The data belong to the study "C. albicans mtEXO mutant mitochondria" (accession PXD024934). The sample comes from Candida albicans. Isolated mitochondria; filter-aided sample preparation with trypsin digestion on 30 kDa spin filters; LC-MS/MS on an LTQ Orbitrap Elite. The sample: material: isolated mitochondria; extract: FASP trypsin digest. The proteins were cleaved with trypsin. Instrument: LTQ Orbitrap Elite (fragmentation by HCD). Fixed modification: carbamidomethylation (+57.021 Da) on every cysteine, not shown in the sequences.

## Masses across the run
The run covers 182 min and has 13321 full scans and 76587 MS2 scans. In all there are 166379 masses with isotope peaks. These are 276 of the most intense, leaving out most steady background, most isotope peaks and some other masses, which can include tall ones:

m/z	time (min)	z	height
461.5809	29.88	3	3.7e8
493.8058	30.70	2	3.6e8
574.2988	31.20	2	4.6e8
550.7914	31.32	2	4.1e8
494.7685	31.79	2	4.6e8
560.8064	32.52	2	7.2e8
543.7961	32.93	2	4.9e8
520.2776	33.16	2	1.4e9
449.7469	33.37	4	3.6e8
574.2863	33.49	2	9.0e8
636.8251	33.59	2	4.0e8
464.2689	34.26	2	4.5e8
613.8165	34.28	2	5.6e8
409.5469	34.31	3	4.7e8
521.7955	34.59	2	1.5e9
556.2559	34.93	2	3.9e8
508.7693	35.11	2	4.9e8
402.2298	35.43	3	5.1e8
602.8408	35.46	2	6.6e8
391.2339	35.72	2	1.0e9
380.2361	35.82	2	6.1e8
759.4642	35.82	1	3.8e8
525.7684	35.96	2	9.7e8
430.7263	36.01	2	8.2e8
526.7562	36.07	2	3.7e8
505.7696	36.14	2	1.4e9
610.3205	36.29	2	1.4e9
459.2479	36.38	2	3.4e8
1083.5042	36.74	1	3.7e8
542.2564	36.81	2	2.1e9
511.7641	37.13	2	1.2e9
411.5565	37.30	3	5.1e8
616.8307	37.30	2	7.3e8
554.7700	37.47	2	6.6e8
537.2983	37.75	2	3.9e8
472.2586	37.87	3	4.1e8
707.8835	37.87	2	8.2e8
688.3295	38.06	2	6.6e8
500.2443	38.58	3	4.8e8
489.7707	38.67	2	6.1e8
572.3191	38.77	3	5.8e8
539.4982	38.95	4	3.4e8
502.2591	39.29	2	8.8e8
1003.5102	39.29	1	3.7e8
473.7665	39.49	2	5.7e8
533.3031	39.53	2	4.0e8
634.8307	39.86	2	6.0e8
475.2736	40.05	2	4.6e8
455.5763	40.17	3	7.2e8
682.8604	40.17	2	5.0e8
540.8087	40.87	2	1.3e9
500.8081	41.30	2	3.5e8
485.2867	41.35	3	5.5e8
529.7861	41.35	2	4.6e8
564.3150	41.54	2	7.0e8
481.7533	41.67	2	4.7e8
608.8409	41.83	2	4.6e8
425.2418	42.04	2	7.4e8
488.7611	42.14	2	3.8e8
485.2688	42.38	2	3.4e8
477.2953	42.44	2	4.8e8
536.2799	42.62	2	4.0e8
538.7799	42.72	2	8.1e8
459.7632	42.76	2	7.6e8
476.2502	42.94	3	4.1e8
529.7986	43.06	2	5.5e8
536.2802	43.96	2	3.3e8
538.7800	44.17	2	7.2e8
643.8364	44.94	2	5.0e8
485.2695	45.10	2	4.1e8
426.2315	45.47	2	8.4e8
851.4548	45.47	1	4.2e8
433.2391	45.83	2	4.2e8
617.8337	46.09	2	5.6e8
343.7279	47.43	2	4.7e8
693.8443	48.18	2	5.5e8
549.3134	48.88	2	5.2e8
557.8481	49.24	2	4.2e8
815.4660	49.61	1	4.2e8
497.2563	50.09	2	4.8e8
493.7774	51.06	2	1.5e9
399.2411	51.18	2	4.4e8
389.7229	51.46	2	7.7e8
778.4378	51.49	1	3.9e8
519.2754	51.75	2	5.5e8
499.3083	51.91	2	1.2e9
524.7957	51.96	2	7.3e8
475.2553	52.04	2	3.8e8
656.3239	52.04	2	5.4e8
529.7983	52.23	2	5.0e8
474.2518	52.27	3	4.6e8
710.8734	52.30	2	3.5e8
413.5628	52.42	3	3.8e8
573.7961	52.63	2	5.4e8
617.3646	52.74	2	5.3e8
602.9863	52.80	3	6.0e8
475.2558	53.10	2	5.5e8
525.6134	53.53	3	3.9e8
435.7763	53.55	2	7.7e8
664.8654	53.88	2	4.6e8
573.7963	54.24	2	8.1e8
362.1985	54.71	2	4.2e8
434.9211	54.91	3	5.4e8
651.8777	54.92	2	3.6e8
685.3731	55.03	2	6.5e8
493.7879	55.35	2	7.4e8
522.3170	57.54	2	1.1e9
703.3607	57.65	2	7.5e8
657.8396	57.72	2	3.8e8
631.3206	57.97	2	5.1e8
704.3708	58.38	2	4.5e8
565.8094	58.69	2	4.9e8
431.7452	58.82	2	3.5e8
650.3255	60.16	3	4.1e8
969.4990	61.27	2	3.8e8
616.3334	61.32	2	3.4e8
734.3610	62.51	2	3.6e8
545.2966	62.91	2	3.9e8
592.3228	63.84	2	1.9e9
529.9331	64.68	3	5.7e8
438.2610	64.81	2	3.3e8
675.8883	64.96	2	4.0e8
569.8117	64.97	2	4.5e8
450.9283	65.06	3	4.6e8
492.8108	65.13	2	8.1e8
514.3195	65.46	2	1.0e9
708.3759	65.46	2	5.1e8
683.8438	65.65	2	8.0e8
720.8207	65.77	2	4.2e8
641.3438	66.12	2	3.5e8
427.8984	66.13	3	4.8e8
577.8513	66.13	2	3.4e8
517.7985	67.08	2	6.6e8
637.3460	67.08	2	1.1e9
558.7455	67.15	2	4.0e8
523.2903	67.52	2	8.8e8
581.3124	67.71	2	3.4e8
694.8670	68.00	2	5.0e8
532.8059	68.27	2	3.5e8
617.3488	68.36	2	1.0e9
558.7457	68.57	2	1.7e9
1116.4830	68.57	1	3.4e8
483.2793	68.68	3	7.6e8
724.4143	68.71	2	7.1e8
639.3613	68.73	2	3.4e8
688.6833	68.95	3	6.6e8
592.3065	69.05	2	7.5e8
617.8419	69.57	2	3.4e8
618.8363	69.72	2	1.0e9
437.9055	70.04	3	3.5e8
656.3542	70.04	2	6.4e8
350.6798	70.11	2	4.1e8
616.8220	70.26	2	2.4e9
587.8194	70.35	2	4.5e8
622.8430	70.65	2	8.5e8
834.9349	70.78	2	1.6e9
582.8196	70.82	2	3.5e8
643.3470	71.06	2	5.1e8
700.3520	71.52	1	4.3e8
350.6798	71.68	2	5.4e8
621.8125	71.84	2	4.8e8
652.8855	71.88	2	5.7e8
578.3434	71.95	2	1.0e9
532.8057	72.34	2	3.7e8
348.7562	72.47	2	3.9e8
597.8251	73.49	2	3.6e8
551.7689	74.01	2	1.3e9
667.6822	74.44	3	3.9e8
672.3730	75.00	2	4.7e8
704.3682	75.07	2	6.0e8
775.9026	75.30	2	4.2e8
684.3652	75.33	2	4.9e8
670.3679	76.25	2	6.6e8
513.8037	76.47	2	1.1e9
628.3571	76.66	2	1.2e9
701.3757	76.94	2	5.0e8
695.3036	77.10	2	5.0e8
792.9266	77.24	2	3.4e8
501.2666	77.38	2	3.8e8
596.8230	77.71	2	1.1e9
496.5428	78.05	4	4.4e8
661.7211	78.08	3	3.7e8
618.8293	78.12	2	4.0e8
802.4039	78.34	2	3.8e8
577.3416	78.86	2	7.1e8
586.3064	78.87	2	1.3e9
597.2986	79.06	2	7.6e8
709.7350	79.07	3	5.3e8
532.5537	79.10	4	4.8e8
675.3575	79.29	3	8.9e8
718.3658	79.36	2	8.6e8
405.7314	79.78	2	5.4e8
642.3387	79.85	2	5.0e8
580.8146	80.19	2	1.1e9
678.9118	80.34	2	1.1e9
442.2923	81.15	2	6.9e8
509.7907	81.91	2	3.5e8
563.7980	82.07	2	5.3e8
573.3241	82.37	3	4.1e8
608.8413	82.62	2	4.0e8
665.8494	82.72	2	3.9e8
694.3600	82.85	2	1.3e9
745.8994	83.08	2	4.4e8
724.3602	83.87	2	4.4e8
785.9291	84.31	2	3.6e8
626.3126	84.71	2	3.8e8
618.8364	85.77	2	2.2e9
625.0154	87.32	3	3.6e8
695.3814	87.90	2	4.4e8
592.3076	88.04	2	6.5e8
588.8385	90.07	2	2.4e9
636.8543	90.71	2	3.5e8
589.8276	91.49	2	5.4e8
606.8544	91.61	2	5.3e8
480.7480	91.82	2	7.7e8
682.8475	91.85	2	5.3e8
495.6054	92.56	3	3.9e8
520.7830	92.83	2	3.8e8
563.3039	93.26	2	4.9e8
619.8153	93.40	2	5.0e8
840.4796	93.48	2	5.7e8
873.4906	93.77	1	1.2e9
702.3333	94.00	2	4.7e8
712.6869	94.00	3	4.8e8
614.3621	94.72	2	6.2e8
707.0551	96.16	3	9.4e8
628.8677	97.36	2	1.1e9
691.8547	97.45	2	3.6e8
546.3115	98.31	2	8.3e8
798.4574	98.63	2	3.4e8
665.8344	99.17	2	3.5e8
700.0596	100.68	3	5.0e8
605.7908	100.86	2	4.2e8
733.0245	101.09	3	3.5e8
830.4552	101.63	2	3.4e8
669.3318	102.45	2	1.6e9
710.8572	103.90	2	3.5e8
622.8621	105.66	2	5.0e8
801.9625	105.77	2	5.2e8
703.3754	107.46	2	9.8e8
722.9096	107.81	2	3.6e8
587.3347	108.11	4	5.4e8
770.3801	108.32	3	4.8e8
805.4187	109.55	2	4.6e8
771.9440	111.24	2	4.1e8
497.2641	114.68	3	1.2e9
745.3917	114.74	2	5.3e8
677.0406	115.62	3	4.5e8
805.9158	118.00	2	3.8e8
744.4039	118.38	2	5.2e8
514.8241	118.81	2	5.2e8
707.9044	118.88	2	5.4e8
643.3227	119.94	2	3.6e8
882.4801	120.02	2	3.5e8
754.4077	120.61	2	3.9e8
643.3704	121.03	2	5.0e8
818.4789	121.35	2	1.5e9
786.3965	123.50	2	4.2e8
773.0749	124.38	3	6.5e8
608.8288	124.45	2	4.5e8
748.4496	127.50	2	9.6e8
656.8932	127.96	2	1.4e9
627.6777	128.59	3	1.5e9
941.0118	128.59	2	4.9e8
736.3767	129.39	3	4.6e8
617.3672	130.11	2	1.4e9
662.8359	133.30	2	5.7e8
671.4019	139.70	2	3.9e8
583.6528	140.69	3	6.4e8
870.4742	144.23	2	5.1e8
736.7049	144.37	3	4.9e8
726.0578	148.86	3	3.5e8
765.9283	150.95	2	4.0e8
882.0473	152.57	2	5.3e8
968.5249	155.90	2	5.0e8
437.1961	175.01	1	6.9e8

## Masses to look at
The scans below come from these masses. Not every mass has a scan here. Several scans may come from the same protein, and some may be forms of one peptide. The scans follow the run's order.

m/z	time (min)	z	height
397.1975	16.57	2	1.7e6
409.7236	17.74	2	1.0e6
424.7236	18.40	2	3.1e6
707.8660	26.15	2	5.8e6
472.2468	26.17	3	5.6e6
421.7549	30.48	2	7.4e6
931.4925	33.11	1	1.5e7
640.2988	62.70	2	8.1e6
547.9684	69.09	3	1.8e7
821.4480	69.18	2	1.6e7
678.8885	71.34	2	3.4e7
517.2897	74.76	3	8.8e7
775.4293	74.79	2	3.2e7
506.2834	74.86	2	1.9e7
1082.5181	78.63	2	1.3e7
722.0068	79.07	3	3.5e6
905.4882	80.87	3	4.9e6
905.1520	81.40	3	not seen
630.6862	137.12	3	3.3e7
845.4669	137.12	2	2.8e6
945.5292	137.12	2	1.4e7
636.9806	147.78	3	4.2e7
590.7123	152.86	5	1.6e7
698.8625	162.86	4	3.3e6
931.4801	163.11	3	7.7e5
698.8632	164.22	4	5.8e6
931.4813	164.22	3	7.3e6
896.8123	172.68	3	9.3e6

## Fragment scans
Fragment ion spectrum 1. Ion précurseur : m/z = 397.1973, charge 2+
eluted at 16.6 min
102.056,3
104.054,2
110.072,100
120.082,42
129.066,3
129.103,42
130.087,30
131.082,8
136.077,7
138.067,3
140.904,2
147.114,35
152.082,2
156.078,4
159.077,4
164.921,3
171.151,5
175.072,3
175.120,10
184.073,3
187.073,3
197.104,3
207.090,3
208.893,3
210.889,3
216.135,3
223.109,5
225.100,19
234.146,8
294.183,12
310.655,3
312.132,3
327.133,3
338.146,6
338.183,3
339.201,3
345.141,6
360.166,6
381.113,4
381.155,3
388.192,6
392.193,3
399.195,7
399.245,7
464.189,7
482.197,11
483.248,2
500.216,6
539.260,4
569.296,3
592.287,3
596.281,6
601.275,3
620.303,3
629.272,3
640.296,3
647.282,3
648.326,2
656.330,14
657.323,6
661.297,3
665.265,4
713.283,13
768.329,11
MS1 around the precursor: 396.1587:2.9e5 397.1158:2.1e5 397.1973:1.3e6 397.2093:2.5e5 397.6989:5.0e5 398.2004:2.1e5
Annotation: {"H immonium": 110.072, "F immonium": 120.082, "y1-H2O": 129.103, "y1-NH3": 130.087, "y1": 147.114, "int. SS": 175.072, "a2": 197.104, "b2-H2O": 207.090, "b2": 225.100, "y2": 294.183, "b3": 312.132, "b4-H2O": 381.155, "prec-H2O^2": 388.192, "b5": 500.216, "y5": 569.296, "b6-H2O": 629.272, "b6": 647.282, "y6": 656.330}
Likeliest peptide: HSSSTFK
Confidence: probable

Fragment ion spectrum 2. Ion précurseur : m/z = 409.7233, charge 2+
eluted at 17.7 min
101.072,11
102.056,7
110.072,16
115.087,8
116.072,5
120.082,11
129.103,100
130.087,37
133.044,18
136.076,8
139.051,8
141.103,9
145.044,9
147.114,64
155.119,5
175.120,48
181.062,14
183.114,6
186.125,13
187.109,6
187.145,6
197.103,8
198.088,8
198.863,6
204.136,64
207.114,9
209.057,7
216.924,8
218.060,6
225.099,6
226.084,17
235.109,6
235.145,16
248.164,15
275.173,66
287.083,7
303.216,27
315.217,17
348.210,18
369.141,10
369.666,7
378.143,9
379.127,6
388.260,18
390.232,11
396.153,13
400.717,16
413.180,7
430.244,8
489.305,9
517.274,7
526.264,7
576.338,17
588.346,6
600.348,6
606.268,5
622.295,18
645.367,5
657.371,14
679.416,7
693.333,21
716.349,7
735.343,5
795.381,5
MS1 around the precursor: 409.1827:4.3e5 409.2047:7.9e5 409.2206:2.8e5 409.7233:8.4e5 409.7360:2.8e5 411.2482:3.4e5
Annotation: {"a1": 101.072, "y1-H2O": 129.103, "y1-NH3": 130.087, "y1": 147.114, "y2-H2O": 186.125, "y2-NH3": 187.109, "y2": 204.136, "b2-H2O": 225.099, "b2-NH3": 226.084, "y3": 275.173, "y4": 388.260, "prec-H2O^2": 400.717, "b4-H2O": 413.180, "y5": 489.305, "b5-H2O": 526.264, "y6": 576.338}
Likeliest peptide: QNSTIAGK
Confidence: confident

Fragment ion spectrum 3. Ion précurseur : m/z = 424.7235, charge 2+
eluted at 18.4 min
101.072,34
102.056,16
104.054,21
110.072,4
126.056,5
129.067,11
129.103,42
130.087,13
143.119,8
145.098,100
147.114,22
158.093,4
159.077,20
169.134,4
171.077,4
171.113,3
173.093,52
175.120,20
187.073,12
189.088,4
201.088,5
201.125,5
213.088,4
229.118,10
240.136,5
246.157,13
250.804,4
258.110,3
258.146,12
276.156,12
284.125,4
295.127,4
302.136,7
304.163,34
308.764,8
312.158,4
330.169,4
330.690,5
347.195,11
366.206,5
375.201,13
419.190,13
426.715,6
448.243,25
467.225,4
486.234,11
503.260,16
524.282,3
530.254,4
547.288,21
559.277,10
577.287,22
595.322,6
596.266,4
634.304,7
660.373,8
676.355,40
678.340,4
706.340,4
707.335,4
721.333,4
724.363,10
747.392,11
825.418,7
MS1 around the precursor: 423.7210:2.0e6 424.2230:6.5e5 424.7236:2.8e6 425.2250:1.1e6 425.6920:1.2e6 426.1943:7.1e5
Annotation: {"E immonium": 102.056, "y1-H2O": 129.103, "y1-NH3": 130.087, "int. AV-CO": 143.119, "a2": 145.098, "y1": 147.114, "int. AV": 171.113, "b2": 173.093, "int. AE": 201.088, "int. VE-CO": 201.125, "int. VE": 229.118, "y2-H2O": 258.146, "y2": 276.156, "int. ETA-H2O": 284.125, "int. ETA": 302.136, "y3-NH3": 330.169, "y3": 347.195, "y4": 448.243, "y5-H2O": 559.277, "y5": 577.287, "y6": 676.355, "y7": 747.392}
Likeliest peptide: TAVETAEK
Confidence: confident

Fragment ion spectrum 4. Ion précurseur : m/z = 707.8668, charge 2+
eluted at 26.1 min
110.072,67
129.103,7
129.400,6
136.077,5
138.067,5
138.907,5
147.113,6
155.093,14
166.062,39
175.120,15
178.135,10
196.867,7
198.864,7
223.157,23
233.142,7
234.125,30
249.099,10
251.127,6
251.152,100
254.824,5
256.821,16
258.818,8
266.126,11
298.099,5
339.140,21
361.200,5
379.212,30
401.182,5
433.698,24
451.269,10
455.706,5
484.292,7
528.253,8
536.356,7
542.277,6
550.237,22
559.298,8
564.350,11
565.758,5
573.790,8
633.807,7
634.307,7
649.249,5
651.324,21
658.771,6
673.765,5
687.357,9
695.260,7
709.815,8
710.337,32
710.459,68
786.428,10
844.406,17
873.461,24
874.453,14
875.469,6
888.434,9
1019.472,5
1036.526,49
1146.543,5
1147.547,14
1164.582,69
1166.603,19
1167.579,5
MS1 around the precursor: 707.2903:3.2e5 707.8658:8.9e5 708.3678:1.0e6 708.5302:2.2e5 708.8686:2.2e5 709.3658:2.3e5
Annotation: {"H immonium": 110.072, "Y immonium": 136.077, "y1": 175.120, "a2": 223.157, "b2-H2O": 233.142, "b2": 251.152, "int. HQ": 266.126, "b3-H2O": 361.200, "b3": 379.212, "b4": 542.277, "y4": 559.298, "y9-H2O^2": 573.790, "y10^2": 651.324, "y5": 687.357, "y6": 786.428, "y7": 873.461, "y8": 1036.526, "y9-NH3": 1147.547, "y9": 1164.582}
Likeliest peptide: LHQYSVQQQQR
Confidence: confident

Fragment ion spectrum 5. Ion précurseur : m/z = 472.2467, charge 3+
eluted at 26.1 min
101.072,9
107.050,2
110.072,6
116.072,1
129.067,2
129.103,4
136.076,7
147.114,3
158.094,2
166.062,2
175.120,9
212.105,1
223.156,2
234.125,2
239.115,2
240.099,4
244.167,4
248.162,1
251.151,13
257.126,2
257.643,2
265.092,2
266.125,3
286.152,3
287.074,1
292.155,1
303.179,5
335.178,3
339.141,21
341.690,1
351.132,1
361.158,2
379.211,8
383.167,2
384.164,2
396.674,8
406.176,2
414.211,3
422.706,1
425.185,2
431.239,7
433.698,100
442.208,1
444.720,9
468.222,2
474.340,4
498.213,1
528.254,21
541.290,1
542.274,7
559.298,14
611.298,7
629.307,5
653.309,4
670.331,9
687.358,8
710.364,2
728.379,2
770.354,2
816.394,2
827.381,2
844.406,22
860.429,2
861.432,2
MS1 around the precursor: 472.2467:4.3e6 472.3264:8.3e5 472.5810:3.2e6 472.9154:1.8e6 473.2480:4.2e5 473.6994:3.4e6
The same neutral mass as scan 4, in a different charge state and at about the same time. Shared peaks include that scan's b2, b3, b4, y1, y4 and y5.
Annotation: {"Q immonium": 101.072, "H immonium": 110.072, "Y immonium": 136.076, "y1-NH3": 158.094, "y1": 175.120, "a2": 223.156, "b2": 251.151, "y2-NH3": 286.152, "y2": 303.179, "b3": 379.211, "y3-NH3": 414.211, "y3": 431.239, "y4-H2O": 541.290, "b4": 542.274, "y4": 559.298, "b5-H2O": 611.298, "b5": 629.307, "y5-NH3": 670.331, "y5": 687.358, "b6-H2O": 710.364, "b6": 728.379}
Likeliest peptide: LHQYSVQQQQR
Confidence: confident

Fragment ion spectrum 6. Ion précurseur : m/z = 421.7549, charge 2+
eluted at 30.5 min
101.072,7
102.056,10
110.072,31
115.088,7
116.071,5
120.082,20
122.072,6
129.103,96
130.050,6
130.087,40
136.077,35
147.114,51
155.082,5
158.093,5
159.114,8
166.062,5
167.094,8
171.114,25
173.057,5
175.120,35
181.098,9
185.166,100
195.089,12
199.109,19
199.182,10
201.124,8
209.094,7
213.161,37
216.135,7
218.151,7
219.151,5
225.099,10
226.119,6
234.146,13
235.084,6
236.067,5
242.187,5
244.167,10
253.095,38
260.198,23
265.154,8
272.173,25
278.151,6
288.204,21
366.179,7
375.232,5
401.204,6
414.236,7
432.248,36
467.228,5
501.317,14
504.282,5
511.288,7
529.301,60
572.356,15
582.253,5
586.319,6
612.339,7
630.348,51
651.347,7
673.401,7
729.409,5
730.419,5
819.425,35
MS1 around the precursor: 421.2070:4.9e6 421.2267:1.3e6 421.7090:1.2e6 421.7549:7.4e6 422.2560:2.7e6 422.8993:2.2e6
Annotation: {"y1-H2O": 129.103, "y1-NH3": 130.087, "y1": 147.114, "a2": 185.166, "b2": 213.161, "y2-H2O": 216.135, "y2": 234.146, "y5^2": 265.154, "y4-H2O": 414.236, "y4": 432.248, "y5-H2O": 511.288, "y5": 529.301, "y6-H2O": 612.339, "y6": 630.348}
Likeliest peptide: LVTPPTSK
Confidence: confident

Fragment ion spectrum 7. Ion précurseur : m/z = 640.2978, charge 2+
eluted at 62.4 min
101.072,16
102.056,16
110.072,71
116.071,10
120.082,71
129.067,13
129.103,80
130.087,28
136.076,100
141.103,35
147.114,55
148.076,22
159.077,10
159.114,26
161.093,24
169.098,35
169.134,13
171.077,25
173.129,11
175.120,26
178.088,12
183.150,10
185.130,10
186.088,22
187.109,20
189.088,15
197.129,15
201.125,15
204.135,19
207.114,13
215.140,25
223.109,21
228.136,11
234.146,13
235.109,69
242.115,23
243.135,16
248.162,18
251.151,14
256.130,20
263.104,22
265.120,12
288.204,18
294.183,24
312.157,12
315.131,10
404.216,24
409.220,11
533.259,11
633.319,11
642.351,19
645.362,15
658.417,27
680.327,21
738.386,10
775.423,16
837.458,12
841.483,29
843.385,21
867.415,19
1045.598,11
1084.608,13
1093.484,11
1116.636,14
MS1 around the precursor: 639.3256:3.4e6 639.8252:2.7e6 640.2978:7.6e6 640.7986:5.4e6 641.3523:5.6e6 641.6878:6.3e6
Annotation: {"E immonium": 102.056, "F immonium": 120.082, "y1-H2O": 129.103, "y1-NH3": 130.087, "Y immonium": 136.076, "y1": 147.114, "a2": 159.114, "b2-H2O": 169.098, "b2": 187.109, "y2": 204.135, "b3-H2O": 256.130, "y4": 404.216, "y5": 533.259, "y6": 680.327, "y7": 843.385, "y9": 1093.484}
Likeliest peptide: VSSYYFEAEGK
Confidence: confident

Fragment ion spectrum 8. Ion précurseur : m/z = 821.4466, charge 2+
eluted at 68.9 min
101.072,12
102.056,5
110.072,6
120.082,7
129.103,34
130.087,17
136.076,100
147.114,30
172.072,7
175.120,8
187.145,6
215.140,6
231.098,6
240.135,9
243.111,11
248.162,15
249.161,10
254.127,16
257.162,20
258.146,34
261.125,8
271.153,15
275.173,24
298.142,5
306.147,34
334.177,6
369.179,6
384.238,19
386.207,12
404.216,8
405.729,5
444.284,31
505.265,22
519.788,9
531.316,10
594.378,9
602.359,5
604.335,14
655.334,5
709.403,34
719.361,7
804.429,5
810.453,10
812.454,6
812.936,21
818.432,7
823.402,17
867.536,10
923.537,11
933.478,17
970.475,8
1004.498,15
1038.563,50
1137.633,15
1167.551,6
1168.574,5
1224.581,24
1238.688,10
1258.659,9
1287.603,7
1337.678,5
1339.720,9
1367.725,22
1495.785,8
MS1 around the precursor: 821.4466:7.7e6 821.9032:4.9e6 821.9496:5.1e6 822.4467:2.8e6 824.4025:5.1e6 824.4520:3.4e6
Annotation: {"Q immonium": 101.072, "E immonium": 102.056, "y1-H2O": 129.103, "y1-NH3": 130.087, "y1": 147.114, "int. TI-CO": 187.145, "int. TI": 215.140, "int. TE": 231.098, "b2-NH3": 254.127, "y2-H2O": 257.162, "y2-NH3": 258.146, "b2": 271.153, "y2": 275.173, "b3": 384.238, "y3-H2O": 386.207, "y3": 404.216, "b7^2": 405.729, "y4": 505.265, "b9^2": 519.788, "b5": 594.378, "y5": 604.335, "int. PIDTID": 655.334, "b6": 709.403, "y6": 719.361, "b7": 810.453, "prec-NH3^2": 812.936, "b8": 923.537, "b9": 1038.563, "b10": 1137.633, "b11": 1238.688, "y11": 1258.659, "b12": 1367.725, "b13": 1495.785}
Likeliest peptide: NRIPIDTIDVTEQK
Confidence: confident

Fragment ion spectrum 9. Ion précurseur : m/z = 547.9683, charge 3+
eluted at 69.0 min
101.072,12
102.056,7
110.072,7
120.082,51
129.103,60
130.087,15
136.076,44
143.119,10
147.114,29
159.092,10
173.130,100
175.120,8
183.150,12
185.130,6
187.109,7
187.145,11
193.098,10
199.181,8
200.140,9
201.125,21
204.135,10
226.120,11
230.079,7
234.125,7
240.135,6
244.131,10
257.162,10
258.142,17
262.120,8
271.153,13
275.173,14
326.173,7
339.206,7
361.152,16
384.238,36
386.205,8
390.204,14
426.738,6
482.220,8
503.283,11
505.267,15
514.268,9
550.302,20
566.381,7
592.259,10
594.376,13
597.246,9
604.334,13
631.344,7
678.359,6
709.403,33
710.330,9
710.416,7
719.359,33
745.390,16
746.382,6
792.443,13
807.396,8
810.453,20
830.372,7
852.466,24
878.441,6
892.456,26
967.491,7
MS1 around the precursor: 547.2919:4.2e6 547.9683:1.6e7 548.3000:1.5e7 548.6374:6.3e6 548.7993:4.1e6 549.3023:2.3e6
Same neutral mass as scan 8, at another charge and at about the same time. The peaks in common include scan 8's b5, b6, b7, y1, y2, y4, y5 and y6.
Annotation: {"Q immonium": 101.072, "E immonium": 102.056, "y1-H2O": 129.103, "y1-NH3": 130.087, "y1": 147.114, "y4-H2O^2": 244.131, "y2-H2O": 257.162, "b2": 271.153, "y2": 275.173, "int. PID": 326.173, "b3": 384.238, "y3-H2O": 386.205, "y4": 505.267, "a5": 566.381, "b5": 594.376, "y5": 604.334, "b6": 709.403, "y6": 719.359, "b7-H2O": 792.443, "b7": 810.453}
Likeliest peptide: NRIPIDTIDVTEQK
Confidence: confident
Probable second peptide in the scan: KDPLQYFGK (2+), giving y2 204.135, y4 514.268, b6 745.390, y7 852.466, b7 892.456, y8 967.491

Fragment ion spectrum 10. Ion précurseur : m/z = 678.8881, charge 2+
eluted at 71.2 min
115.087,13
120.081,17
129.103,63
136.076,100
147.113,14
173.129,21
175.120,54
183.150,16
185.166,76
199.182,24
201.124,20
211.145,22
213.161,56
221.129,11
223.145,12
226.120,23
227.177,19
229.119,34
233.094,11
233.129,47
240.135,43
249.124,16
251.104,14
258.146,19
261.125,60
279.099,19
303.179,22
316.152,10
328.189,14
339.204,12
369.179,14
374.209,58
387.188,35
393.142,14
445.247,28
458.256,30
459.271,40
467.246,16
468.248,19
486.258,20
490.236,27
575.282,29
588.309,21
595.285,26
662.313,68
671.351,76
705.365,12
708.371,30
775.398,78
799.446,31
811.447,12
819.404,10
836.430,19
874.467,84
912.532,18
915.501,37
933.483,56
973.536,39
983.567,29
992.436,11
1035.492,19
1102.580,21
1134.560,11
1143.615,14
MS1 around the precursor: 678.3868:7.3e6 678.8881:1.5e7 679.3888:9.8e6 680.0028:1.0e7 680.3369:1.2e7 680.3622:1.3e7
Annotation: {"y1-H2O": 129.103, "y1": 147.113, "a2": 185.166, "b2": 213.161, "y8^2": 458.256, "y4": 490.236, "y6": 705.365, "y8": 915.501, "y10": 1143.615}
Likeliest peptide: VILDPLSKPMDK picked at isotope +1
Confidence: likely

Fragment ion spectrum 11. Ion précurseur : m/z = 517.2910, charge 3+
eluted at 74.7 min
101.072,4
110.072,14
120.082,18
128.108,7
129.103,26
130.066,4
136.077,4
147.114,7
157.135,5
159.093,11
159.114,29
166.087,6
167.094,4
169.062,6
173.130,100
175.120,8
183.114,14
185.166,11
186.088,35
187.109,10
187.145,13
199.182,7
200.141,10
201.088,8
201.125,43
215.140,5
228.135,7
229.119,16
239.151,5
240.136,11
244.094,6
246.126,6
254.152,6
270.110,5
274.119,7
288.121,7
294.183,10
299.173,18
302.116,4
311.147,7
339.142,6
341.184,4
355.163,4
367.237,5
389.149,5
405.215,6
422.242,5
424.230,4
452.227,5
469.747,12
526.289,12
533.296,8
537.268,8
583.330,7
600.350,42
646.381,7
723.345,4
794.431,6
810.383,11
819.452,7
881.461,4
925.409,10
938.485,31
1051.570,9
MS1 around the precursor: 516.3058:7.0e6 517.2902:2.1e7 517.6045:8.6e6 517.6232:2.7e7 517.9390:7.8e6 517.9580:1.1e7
Annotation: {"H immonium": 110.072, "a2": 173.130, "y1": 175.120, "b2-H2O": 183.114, "int. AN": 186.088, "int. TL-CO": 187.145, "int. NL-CO": 200.141, "b2": 201.125, "int. TL": 215.140, "int. NL": 228.135, "b3-H2O": 254.152, "int. IAN": 299.173, "int. GSGH": 339.142, "y9^2": 469.747, "y10^2": 526.289, "y5": 600.350, "y7": 794.431, "y8": 881.461, "y9": 938.485, "y10": 1051.570}
Likeliest peptide: SIANLIGSGHPTLNR
Confidence: confident

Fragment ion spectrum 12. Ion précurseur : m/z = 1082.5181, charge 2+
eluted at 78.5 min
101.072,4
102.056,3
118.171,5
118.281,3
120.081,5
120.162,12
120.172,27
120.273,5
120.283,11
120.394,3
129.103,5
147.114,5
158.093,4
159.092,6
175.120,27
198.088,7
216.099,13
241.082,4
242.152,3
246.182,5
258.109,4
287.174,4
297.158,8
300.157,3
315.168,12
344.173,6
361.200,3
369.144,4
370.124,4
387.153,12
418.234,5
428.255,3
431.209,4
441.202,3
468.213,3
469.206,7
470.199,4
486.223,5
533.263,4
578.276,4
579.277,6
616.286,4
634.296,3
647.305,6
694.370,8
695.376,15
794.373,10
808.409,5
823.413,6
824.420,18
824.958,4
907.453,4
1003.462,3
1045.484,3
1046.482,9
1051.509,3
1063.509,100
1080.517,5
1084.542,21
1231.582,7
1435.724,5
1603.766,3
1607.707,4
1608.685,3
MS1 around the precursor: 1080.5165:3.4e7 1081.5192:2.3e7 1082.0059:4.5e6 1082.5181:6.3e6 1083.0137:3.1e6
Annotation: {"Q immonium": 101.072, "E immonium": 102.056, "F immonium": 120.081, "y1-H2O": 129.103, "y1": 147.114, "b2-H2O": 198.088, "b2": 216.099, "y2": 246.182, "a3": 287.174, "b3-H2O": 297.158, "b3": 315.168, "y4": 418.234, "b4": 428.255, "y5": 533.263, "y6": 647.305, "y7": 794.373, "y8": 907.453, "y14": 1607.707}
Likeliest peptide: NTVLQNNNNDEIFNDGDVK picked at isotope +1
Confidence: probable

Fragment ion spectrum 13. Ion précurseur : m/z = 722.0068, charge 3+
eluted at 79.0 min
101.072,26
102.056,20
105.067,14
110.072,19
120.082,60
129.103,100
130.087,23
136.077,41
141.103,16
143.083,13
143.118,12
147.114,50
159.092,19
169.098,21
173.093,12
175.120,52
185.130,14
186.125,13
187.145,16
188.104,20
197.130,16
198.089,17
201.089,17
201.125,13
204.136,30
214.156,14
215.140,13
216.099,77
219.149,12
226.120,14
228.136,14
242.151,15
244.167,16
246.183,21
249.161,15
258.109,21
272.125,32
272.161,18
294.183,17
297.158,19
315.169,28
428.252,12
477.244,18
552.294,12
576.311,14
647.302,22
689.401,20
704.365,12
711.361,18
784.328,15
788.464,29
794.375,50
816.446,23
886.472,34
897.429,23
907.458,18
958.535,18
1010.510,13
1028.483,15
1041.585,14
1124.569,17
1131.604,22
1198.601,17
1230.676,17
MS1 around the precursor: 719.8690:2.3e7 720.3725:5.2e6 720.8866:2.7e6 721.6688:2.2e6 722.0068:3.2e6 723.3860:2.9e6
Annotation: {"Q immonium": 101.072, "E immonium": 102.056, "F immonium": 120.082, "y1-H2O": 129.103, "y1-NH3": 130.087, "y1": 147.114, "a2": 188.104, "b2-H2O": 198.089, "b2": 216.099, "y2": 246.183, "int. GDV": 272.125, "b3-H2O": 297.158, "b3": 315.169, "b4": 428.252, "y6": 647.302, "y7": 794.375, "y8": 907.458}
Likeliest peptide: NTVLQNNNNDEIFNDGDVK picked at isotope +1
Confidence: likely

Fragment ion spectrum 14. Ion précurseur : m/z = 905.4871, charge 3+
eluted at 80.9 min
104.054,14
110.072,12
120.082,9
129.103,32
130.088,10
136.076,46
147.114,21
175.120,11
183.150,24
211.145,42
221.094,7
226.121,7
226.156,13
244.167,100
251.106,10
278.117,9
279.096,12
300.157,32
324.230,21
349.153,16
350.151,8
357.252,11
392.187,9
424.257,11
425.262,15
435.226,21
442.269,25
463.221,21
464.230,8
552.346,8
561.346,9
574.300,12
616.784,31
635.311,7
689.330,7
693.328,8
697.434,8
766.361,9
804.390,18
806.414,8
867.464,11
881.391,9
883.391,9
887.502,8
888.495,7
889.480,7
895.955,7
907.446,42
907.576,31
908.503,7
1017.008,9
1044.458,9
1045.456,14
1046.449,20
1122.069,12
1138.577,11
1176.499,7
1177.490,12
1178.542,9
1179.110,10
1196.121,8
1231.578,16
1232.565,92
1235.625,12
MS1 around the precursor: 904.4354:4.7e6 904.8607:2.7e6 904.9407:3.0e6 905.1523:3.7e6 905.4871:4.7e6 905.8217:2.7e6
Annotation: {"H immonium": 110.072, "y1-H2O": 129.103, "y1-NH3": 130.088, "y1": 147.114, "a2": 183.150, "b2": 211.145, "y2-H2O": 226.156, "y2": 244.167, "b3": 324.230, "y3": 357.252, "y8^2": 442.269, "b5": 552.346, "b21^2": 1122.069, "y21^2": 1138.577}
Likeliest peptide: LPIIN[+0.9840]GHNKPGDKDNSQGQLDILPK picked at isotope +2
Confidence: likely
Other contenders: LPIINGHN[+0.9840]KPGDKDNSQGQLDILPK picked at isotope +2 [unlikely]

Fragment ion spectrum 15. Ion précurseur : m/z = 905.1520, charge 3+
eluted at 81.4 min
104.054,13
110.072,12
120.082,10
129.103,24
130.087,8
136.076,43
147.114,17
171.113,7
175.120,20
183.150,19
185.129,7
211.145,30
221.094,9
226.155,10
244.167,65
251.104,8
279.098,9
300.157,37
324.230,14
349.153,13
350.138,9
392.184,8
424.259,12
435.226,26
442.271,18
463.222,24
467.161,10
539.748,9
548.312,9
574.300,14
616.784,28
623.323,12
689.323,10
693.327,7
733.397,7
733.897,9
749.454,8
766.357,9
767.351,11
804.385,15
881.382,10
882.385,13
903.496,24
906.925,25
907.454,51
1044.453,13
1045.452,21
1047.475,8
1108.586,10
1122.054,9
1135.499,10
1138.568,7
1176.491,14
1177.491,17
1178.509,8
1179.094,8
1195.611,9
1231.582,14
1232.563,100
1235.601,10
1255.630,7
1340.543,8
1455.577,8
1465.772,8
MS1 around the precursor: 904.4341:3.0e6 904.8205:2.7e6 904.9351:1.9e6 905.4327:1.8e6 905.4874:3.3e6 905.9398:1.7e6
Annotation: {"H immonium": 110.072, "y1-H2O": 129.103, "y1-NH3": 130.087, "y1": 147.114, "a2": 183.150, "b2": 211.145, "y2-H2O": 226.155, "y2": 244.167, "b3": 324.230, "y8^2": 442.271, "b21^2": 1122.054, "y21^2": 1138.568}
Likeliest peptide: LPIIN[+0.9840]GHNKPGDKDNSQGQLDILPK picked at isotope +1
Confidence: possible
Other contenders: LPIINGHN[+0.9840]KPGDKDNSQGQLDILPK picked at isotope +1 [unlikely]; LPIINGHNKPGDKDN[+0.9840]SQGQLDILPK picked at isotope +1 [unlikely]

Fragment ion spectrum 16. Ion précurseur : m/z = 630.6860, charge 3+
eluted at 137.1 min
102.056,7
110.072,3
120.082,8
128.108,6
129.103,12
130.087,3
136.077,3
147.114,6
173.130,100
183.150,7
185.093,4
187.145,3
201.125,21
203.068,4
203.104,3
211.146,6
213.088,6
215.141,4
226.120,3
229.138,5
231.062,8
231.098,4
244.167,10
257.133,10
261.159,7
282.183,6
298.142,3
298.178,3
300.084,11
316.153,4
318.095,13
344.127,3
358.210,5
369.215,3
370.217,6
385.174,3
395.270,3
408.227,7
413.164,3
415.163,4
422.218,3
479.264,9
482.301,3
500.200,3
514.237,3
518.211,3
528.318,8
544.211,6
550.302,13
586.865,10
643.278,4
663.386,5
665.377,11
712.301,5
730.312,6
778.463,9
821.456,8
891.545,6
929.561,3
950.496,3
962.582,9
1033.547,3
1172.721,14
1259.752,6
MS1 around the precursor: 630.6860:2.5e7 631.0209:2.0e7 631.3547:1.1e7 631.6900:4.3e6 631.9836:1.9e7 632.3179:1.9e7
Annotation: {"H immonium": 110.072, "y1-H2O": 129.103, "y1-NH3": 130.087, "y1": 147.114, "a2": 173.130, "int. PL-CO": 183.150, "int. SP": 185.093, "b2": 201.125, "int. DS": 203.068, "int. PL": 211.146, "int. DD": 231.062, "y2": 244.167, "int. PLA": 282.183, "b3-H2O": 298.142, "int. LSP": 298.178, "int. DDS-H2O": 300.084, "b3": 316.153, "int. DDS": 318.095, "y3": 358.210, "int. SPLA": 369.215, "int. PLAI": 395.270, "b4-H2O": 413.164, "int. HGIN": 422.218, "b5-H2O": 500.200, "b5": 518.211, "y5": 528.318, "y11^2": 586.865, "y6": 665.377, "y7": 778.463, "y8": 891.545, "y9": 962.582, "y11": 1172.721, "y12": 1259.752}
Likeliest peptide: SIDDSLSPLAILHGINPK
Confidence: confident

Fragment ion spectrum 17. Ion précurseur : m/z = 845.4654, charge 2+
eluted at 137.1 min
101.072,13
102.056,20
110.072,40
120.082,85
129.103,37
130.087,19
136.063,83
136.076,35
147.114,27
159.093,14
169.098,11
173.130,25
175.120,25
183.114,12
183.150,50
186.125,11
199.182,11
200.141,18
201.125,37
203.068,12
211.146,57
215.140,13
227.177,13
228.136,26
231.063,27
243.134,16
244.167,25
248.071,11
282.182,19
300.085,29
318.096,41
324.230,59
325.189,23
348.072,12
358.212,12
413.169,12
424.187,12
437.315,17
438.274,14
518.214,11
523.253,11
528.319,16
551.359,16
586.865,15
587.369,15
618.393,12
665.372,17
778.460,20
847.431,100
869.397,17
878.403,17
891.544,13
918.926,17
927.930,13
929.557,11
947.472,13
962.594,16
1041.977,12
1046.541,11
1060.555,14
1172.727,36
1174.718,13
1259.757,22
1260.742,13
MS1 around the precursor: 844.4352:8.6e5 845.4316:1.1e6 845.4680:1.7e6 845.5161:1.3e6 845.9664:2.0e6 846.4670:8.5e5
Against scan 16, the neutral mass is about 200.12 Da lighter. The two peak together, so the shorter may have broken off the longer in the ion source. Shared peaks include that scan's y5, y6, y7, y8, y9, y11, y11^2 and y12. Moved by the same mass: scan 16's b5 to 318.096 (b3 here).
Annotation: {"H immonium": 110.072, "y1-H2O": 129.103, "y1-NH3": 130.087, "y1": 147.114, "a2": 203.068, "b2": 231.063, "y2": 244.167, "int. PLA": 282.182, "b3-H2O": 300.085, "b3": 318.096, "int. INP": 325.189, "y3": 358.212, "b4-H2O": 413.169, "b5": 518.214, "y5": 528.319, "y11^2": 586.865, "y11^2 M+1": 587.369, "y6": 665.372, "y7": 778.460, "y8": 891.544, "y9": 962.594, "y11": 1172.727, "y12": 1259.757}
Likeliest peptide: DDSLSPLAILHGINPK
Confidence: confident

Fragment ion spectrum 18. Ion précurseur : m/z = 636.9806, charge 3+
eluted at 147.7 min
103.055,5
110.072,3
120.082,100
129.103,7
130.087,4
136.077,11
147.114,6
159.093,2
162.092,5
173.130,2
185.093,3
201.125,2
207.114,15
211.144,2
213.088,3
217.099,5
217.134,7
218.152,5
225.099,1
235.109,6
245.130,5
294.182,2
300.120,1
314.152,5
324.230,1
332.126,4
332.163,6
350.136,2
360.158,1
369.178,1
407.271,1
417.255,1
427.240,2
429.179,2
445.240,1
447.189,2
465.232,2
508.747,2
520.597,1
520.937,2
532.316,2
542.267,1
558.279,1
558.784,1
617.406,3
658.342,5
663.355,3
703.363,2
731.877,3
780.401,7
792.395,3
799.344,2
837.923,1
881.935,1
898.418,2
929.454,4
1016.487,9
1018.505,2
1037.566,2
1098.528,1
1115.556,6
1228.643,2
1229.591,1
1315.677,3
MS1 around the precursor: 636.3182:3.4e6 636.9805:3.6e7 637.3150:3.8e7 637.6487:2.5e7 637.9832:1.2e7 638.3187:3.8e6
Annotation: {"H immonium": 110.072, "F immonium": 120.082, "y1-H2O": 129.103, "y1-NH3": 130.087, "y1": 147.114, "int. DP-CO": 185.093, "y2-NH3": 201.125, "a2": 207.114, "int. DP": 213.088, "b2-H2O": 217.099, "int. PF-CO": 217.134, "y2": 218.152, "int. SH": 225.099, "b2": 235.109, "int. PF": 245.130, "int. SDP": 300.120, "int. PFS-H2O": 314.152, "b3-H2O": 332.126, "int. PFS": 332.163, "b3": 350.136, "int. DPF": 360.158, "b4-H2O": 429.179, "b4": 447.189, "y8^2": 465.232, "y9^2": 508.747, "y5": 532.316, "y10^2": 558.279, "y10^2 M+1": 558.784, "y12^2": 658.342, "y6": 663.355, "y13^2": 731.877, "y14^2": 780.401, "y7": 792.395, "y15^2": 837.923, "y8": 929.454, "y9": 1016.487, "y10-NH3": 1098.528, "y10": 1115.556, "y11": 1228.643, "y12": 1315.677}
Likeliest peptide: FSDPFSIVSHEMSNLAK
Confidence: confident

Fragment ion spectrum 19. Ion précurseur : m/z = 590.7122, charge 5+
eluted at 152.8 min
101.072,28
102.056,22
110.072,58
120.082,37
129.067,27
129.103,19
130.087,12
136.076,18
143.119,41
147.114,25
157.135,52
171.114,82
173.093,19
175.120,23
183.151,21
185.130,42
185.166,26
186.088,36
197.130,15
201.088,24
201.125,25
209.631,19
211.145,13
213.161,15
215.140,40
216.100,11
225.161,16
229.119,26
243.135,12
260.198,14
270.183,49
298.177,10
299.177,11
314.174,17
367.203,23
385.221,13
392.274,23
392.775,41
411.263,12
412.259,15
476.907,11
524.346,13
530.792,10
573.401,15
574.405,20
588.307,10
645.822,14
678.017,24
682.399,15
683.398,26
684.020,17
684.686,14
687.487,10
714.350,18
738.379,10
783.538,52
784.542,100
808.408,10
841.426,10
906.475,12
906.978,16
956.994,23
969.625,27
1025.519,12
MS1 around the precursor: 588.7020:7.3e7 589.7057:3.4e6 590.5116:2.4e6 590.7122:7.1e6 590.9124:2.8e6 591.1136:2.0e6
Annotation: {"E immonium": 102.056, "H immonium": 110.072, "a2": 157.135, "y1": 175.120, "b2": 185.130, "y3^2": 209.631, "b3": 314.174, "y6^2": 367.203, "y9^2": 530.792, "y10^2": 588.307, "y11^2": 645.822, "y18^3": 684.020, "y12^2": 714.350, "y21^3": 808.408, "y22^3": 841.426, "y16^2": 906.475, "y16^2 M+1": 906.978, "y17^2": 956.994, "y18^2": 1025.519}
Likeliest peptide: LAEIVEMIHTASLLHDDVIDLSDSRR picked at isotope +1
Confidence: confident

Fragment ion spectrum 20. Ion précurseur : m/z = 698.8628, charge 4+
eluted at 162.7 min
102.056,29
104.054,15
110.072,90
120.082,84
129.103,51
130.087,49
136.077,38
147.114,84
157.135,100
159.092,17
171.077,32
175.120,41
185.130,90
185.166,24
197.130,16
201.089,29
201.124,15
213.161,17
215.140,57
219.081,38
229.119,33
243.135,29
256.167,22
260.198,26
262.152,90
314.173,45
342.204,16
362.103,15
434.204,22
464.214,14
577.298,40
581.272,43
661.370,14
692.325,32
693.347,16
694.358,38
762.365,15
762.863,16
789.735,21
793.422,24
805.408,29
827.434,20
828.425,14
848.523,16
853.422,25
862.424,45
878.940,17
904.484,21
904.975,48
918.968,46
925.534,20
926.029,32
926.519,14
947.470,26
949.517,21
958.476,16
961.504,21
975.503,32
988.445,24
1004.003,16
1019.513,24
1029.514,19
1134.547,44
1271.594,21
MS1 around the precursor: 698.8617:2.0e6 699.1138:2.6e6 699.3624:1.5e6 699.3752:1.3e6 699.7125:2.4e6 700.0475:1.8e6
Annotation: {"E immonium": 102.056, "M immonium": 104.054, "H immonium": 110.072, "a2": 157.135, "y1": 175.120, "b2": 185.130, "y2": 262.152, "b3": 314.173, "int. EIV": 342.204, "y4": 464.214, "y5": 577.298, "y6": 692.325, "prec-H2O^4": 694.358, "y7": 805.408, "y15^2": 828.425, "y16^2": 878.940, "y8": 904.484, "y17^2": 947.470, "y18^2": 1004.003, "y9": 1019.513, "y10": 1134.547, "y11": 1271.594}
Likeliest peptide: LAEIVEMIHTASLLHDDVIDLSDSR
Confidence: confident

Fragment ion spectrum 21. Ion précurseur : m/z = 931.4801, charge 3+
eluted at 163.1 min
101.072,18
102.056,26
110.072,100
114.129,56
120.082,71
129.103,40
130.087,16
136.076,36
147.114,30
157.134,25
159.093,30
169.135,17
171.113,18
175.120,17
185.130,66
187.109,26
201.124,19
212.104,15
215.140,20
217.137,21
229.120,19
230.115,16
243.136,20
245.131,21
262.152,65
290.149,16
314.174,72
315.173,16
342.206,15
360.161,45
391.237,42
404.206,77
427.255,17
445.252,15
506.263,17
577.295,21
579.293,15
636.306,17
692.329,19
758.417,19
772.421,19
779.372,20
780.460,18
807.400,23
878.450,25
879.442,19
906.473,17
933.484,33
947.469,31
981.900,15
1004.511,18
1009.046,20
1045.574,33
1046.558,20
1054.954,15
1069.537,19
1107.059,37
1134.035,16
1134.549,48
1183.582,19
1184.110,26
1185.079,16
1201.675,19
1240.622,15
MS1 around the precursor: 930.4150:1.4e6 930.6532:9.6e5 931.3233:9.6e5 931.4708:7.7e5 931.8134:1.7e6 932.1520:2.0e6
The same neutral mass as scan 20, in a different charge state and at about the same time. The peaks in common include that scan's b2, b3, y1, y2, y5, y6, y10 and y17^2.
Annotation: {"E immonium": 102.056, "H immonium": 110.072, "a2": 157.134, "y1": 175.120, "b2": 185.130, "y2": 262.152, "b3": 314.174, "int. EIV": 342.206, "int. VEM": 360.161, "b4": 427.255, "y5": 577.295, "y11^2": 636.306, "y6": 692.329, "b16-H2O^2": 878.450, "y17^2": 947.469, "y19^2": 1069.537, "y20^2": 1134.035, "y10": 1134.549, "y21^2": 1183.582}
Likeliest peptide: LAEIVEMIHTASLLHDDVIDLSDSR
Confidence: confident

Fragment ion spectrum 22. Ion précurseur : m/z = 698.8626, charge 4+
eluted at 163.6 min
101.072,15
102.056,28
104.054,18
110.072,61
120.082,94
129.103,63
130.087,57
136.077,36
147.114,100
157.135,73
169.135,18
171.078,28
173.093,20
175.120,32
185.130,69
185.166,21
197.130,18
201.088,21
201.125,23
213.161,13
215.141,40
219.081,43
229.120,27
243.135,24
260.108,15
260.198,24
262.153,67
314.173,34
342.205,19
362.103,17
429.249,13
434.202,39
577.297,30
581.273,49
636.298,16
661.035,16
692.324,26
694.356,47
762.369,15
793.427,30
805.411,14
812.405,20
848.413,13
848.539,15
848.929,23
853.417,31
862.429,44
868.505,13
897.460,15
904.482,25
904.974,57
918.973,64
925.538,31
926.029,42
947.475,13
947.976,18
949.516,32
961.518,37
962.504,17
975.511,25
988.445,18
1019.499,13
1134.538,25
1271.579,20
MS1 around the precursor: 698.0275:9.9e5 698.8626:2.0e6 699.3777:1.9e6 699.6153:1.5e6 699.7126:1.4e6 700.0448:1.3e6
The same precursor as scan 20. Shared peaks include scan 20's y5, y6, y7, y8, y9, y10, y11 and y17^2.
Annotation: {"E immonium": 102.056, "M immonium": 104.054, "H immonium": 110.072, "a2": 157.135, "y1": 175.120, "b2": 185.130, "y2": 262.153, "b3": 314.173, "int. EIV": 342.205, "y5": 577.297, "y11^2": 636.298, "y6": 692.324, "prec-H2O^4": 694.356, "y7": 805.411, "y8": 904.482, "y17^2": 947.475, "y17^2 M+1": 947.976, "y9": 1019.499, "y10": 1134.538, "y11": 1271.579}
Likeliest peptide: LAEIVEMIHTASLLHDDVIDLSDSR
Confidence: confident

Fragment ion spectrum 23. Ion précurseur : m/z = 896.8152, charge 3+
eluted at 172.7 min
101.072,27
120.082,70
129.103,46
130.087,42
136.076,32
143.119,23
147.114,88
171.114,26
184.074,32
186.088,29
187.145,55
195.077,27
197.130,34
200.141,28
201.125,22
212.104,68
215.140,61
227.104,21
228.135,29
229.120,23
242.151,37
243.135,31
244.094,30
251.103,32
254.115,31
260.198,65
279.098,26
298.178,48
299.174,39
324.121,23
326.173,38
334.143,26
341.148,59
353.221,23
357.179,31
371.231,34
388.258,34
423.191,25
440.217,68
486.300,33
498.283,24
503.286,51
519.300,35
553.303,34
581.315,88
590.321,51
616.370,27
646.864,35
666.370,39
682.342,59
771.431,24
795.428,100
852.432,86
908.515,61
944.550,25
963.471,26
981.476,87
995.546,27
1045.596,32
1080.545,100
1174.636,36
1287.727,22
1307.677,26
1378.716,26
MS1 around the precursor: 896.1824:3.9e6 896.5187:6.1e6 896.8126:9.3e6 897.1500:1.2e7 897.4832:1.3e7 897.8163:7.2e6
Annotation: {"Q immonium": 101.072, "F immonium": 120.082, "y1-H2O": 129.103, "y1-NH3": 130.087, "y1": 147.114, "int. AN": 186.088, "b2-NH3": 195.077, "int. NL-CO": 200.141, "int. LS": 201.125, "b2": 212.104, "int. PE": 227.104, "int. NL": 228.135, "int. EV": 229.120, "int. QL": 242.151, "int. IE": 243.135, "y2": 260.198, "int. IAN": 299.174, "b3-NH3": 324.121, "int. PEV": 326.173, "int. GEF": 334.143, "b3": 341.148, "y3-NH3": 371.231, "y3": 388.258, "b4-NH3": 423.191, "b4": 440.217, "y4": 519.300, "b5": 553.303, "y5": 666.370, "b6": 682.342, "b7": 795.428, "y7": 852.432, "b8": 908.515, "y8-H2O": 963.471, "y8": 981.476, "b9": 995.546, "y9": 1080.545, "y11": 1307.677, "y12": 1378.716}
Likeliest peptide: NPEVIELLSTTIANLVEGEFMQLK
Confidence: confident
Probable second peptide in the scan: ITTIVDQISTLTLLETSQLINELK (3+), giving b2 215.140, y4 503.286, y5 616.370, b7 771.431, y8 944.550, y9 1045.596, y10 1174.636, y11 1287.727

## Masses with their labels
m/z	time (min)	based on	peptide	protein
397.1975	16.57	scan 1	HSSSTFK	Trans-hexaprenyltranstransferase (A0A1D8PRR4)
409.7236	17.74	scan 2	QNSTIAGK	Trans-hexaprenyltranstransferase (A0A1D8PRR4)
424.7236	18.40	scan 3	TAVETAEK	Trans-hexaprenyltranstransferase (A0A1D8PRR4)
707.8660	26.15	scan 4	LHQYSVQQQQR	Trans-hexaprenyltranstransferase (A0A1D8PRR4)
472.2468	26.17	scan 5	LHQYSVQQQQR	Trans-hexaprenyltranstransferase (A0A1D8PRR4)
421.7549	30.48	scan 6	LVTPPTSK	Trans-hexaprenyltranstransferase (A0A1D8PRR4)
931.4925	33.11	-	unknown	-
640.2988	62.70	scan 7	VSSYYFEAEGK	Trans-hexaprenyltranstransferase (A0A1D8PRR4)
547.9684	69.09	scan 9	NRIPIDTIDVTEQK	Trans-hexaprenyltranstransferase (A0A1D8PRR4)
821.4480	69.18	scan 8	NRIPIDTIDVTEQK	Trans-hexaprenyltranstransferase (A0A1D8PRR4)
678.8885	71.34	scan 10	VILDPLSKPMDK picked at isotope +1 (uncertain)	Trans-hexaprenyltranstransferase (A0A1D8PRR4), if the peptide is right
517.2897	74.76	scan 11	SIANLIGSGHPTLNR	Trans-hexaprenyltranstransferase (A0A1D8PRR4)
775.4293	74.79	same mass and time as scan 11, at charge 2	SIANLIGSGHPTLNR	Trans-hexaprenyltranstransferase (A0A1D8PRR4)
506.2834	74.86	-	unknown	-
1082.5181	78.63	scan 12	NTVLQNNNNDEIFNDGDVK picked at isotope +1	Trans-hexaprenyltranstransferase (A0A1D8PRR4)
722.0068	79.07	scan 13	NTVLQNNNNDEIFNDGDVK picked at isotope +1 (uncertain)	Trans-hexaprenyltranstransferase (A0A1D8PRR4), if the peptide is right
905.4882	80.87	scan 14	LPIIN[+0.9840]GHNKPGDKDNSQGQLDILPK picked at isotope +2 (uncertain)	Trans-hexaprenyltranstransferase (A0A1D8PRR4), if the peptide is right
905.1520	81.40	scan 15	LPIIN[+0.9840]GHNKPGDKDNSQGQLDILPK picked at isotope +1 (only a guess)	Trans-hexaprenyltranstransferase (A0A1D8PRR4), if the peptide is right
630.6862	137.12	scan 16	SIDDSLSPLAILHGINPK	Trans-hexaprenyltranstransferase (A0A1D8PRR4)
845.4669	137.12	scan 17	DDSLSPLAILHGINPK	Trans-hexaprenyltranstransferase (A0A1D8PRR4)
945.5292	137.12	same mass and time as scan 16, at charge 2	SIDDSLSPLAILHGINPK	Trans-hexaprenyltranstransferase (A0A1D8PRR4)
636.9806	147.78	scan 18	FSDPFSIVSHEMSNLAK	Trans-hexaprenyltranstransferase (A0A1D8PRR4)
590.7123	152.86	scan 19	LAEIVEMIHTASLLHDDVIDLSDSRR picked at isotope +1	Trans-hexaprenyltranstransferase (A0A1D8PRR4)
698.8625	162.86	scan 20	LAEIVEMIHTASLLHDDVIDLSDSR	Trans-hexaprenyltranstransferase (A0A1D8PRR4)
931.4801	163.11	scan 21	LAEIVEMIHTASLLHDDVIDLSDSR	Trans-hexaprenyltranstransferase (A0A1D8PRR4)
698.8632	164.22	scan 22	LAEIVEMIHTASLLHDDVIDLSDSR	Trans-hexaprenyltranstransferase (A0A1D8PRR4)
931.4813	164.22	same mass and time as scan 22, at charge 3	LAEIVEMIHTASLLHDDVIDLSDSR	Trans-hexaprenyltranstransferase (A0A1D8PRR4)
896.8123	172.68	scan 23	NPEVIELLSTTIANLVEGEFMQLK	Trans-hexaprenyltranstransferase (A0A1D8PRR4)

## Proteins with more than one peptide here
- Scans 1, 2, 3, 4, 5, 6, 7, 8, 9, 11, 12, 16, 17, 18, 19, 20, 21, 22 and 23: 15 peptides of Trans-hexaprenyltranstransferase (CAALFM_CR00570WA, A0A1D8PRR4). These scans cover residues 24-89, 112-125, 134-159, 200-225, 259-301 and 314-324 of its 510 residues. Scans 10, 13, 14 and 15 may belong here too.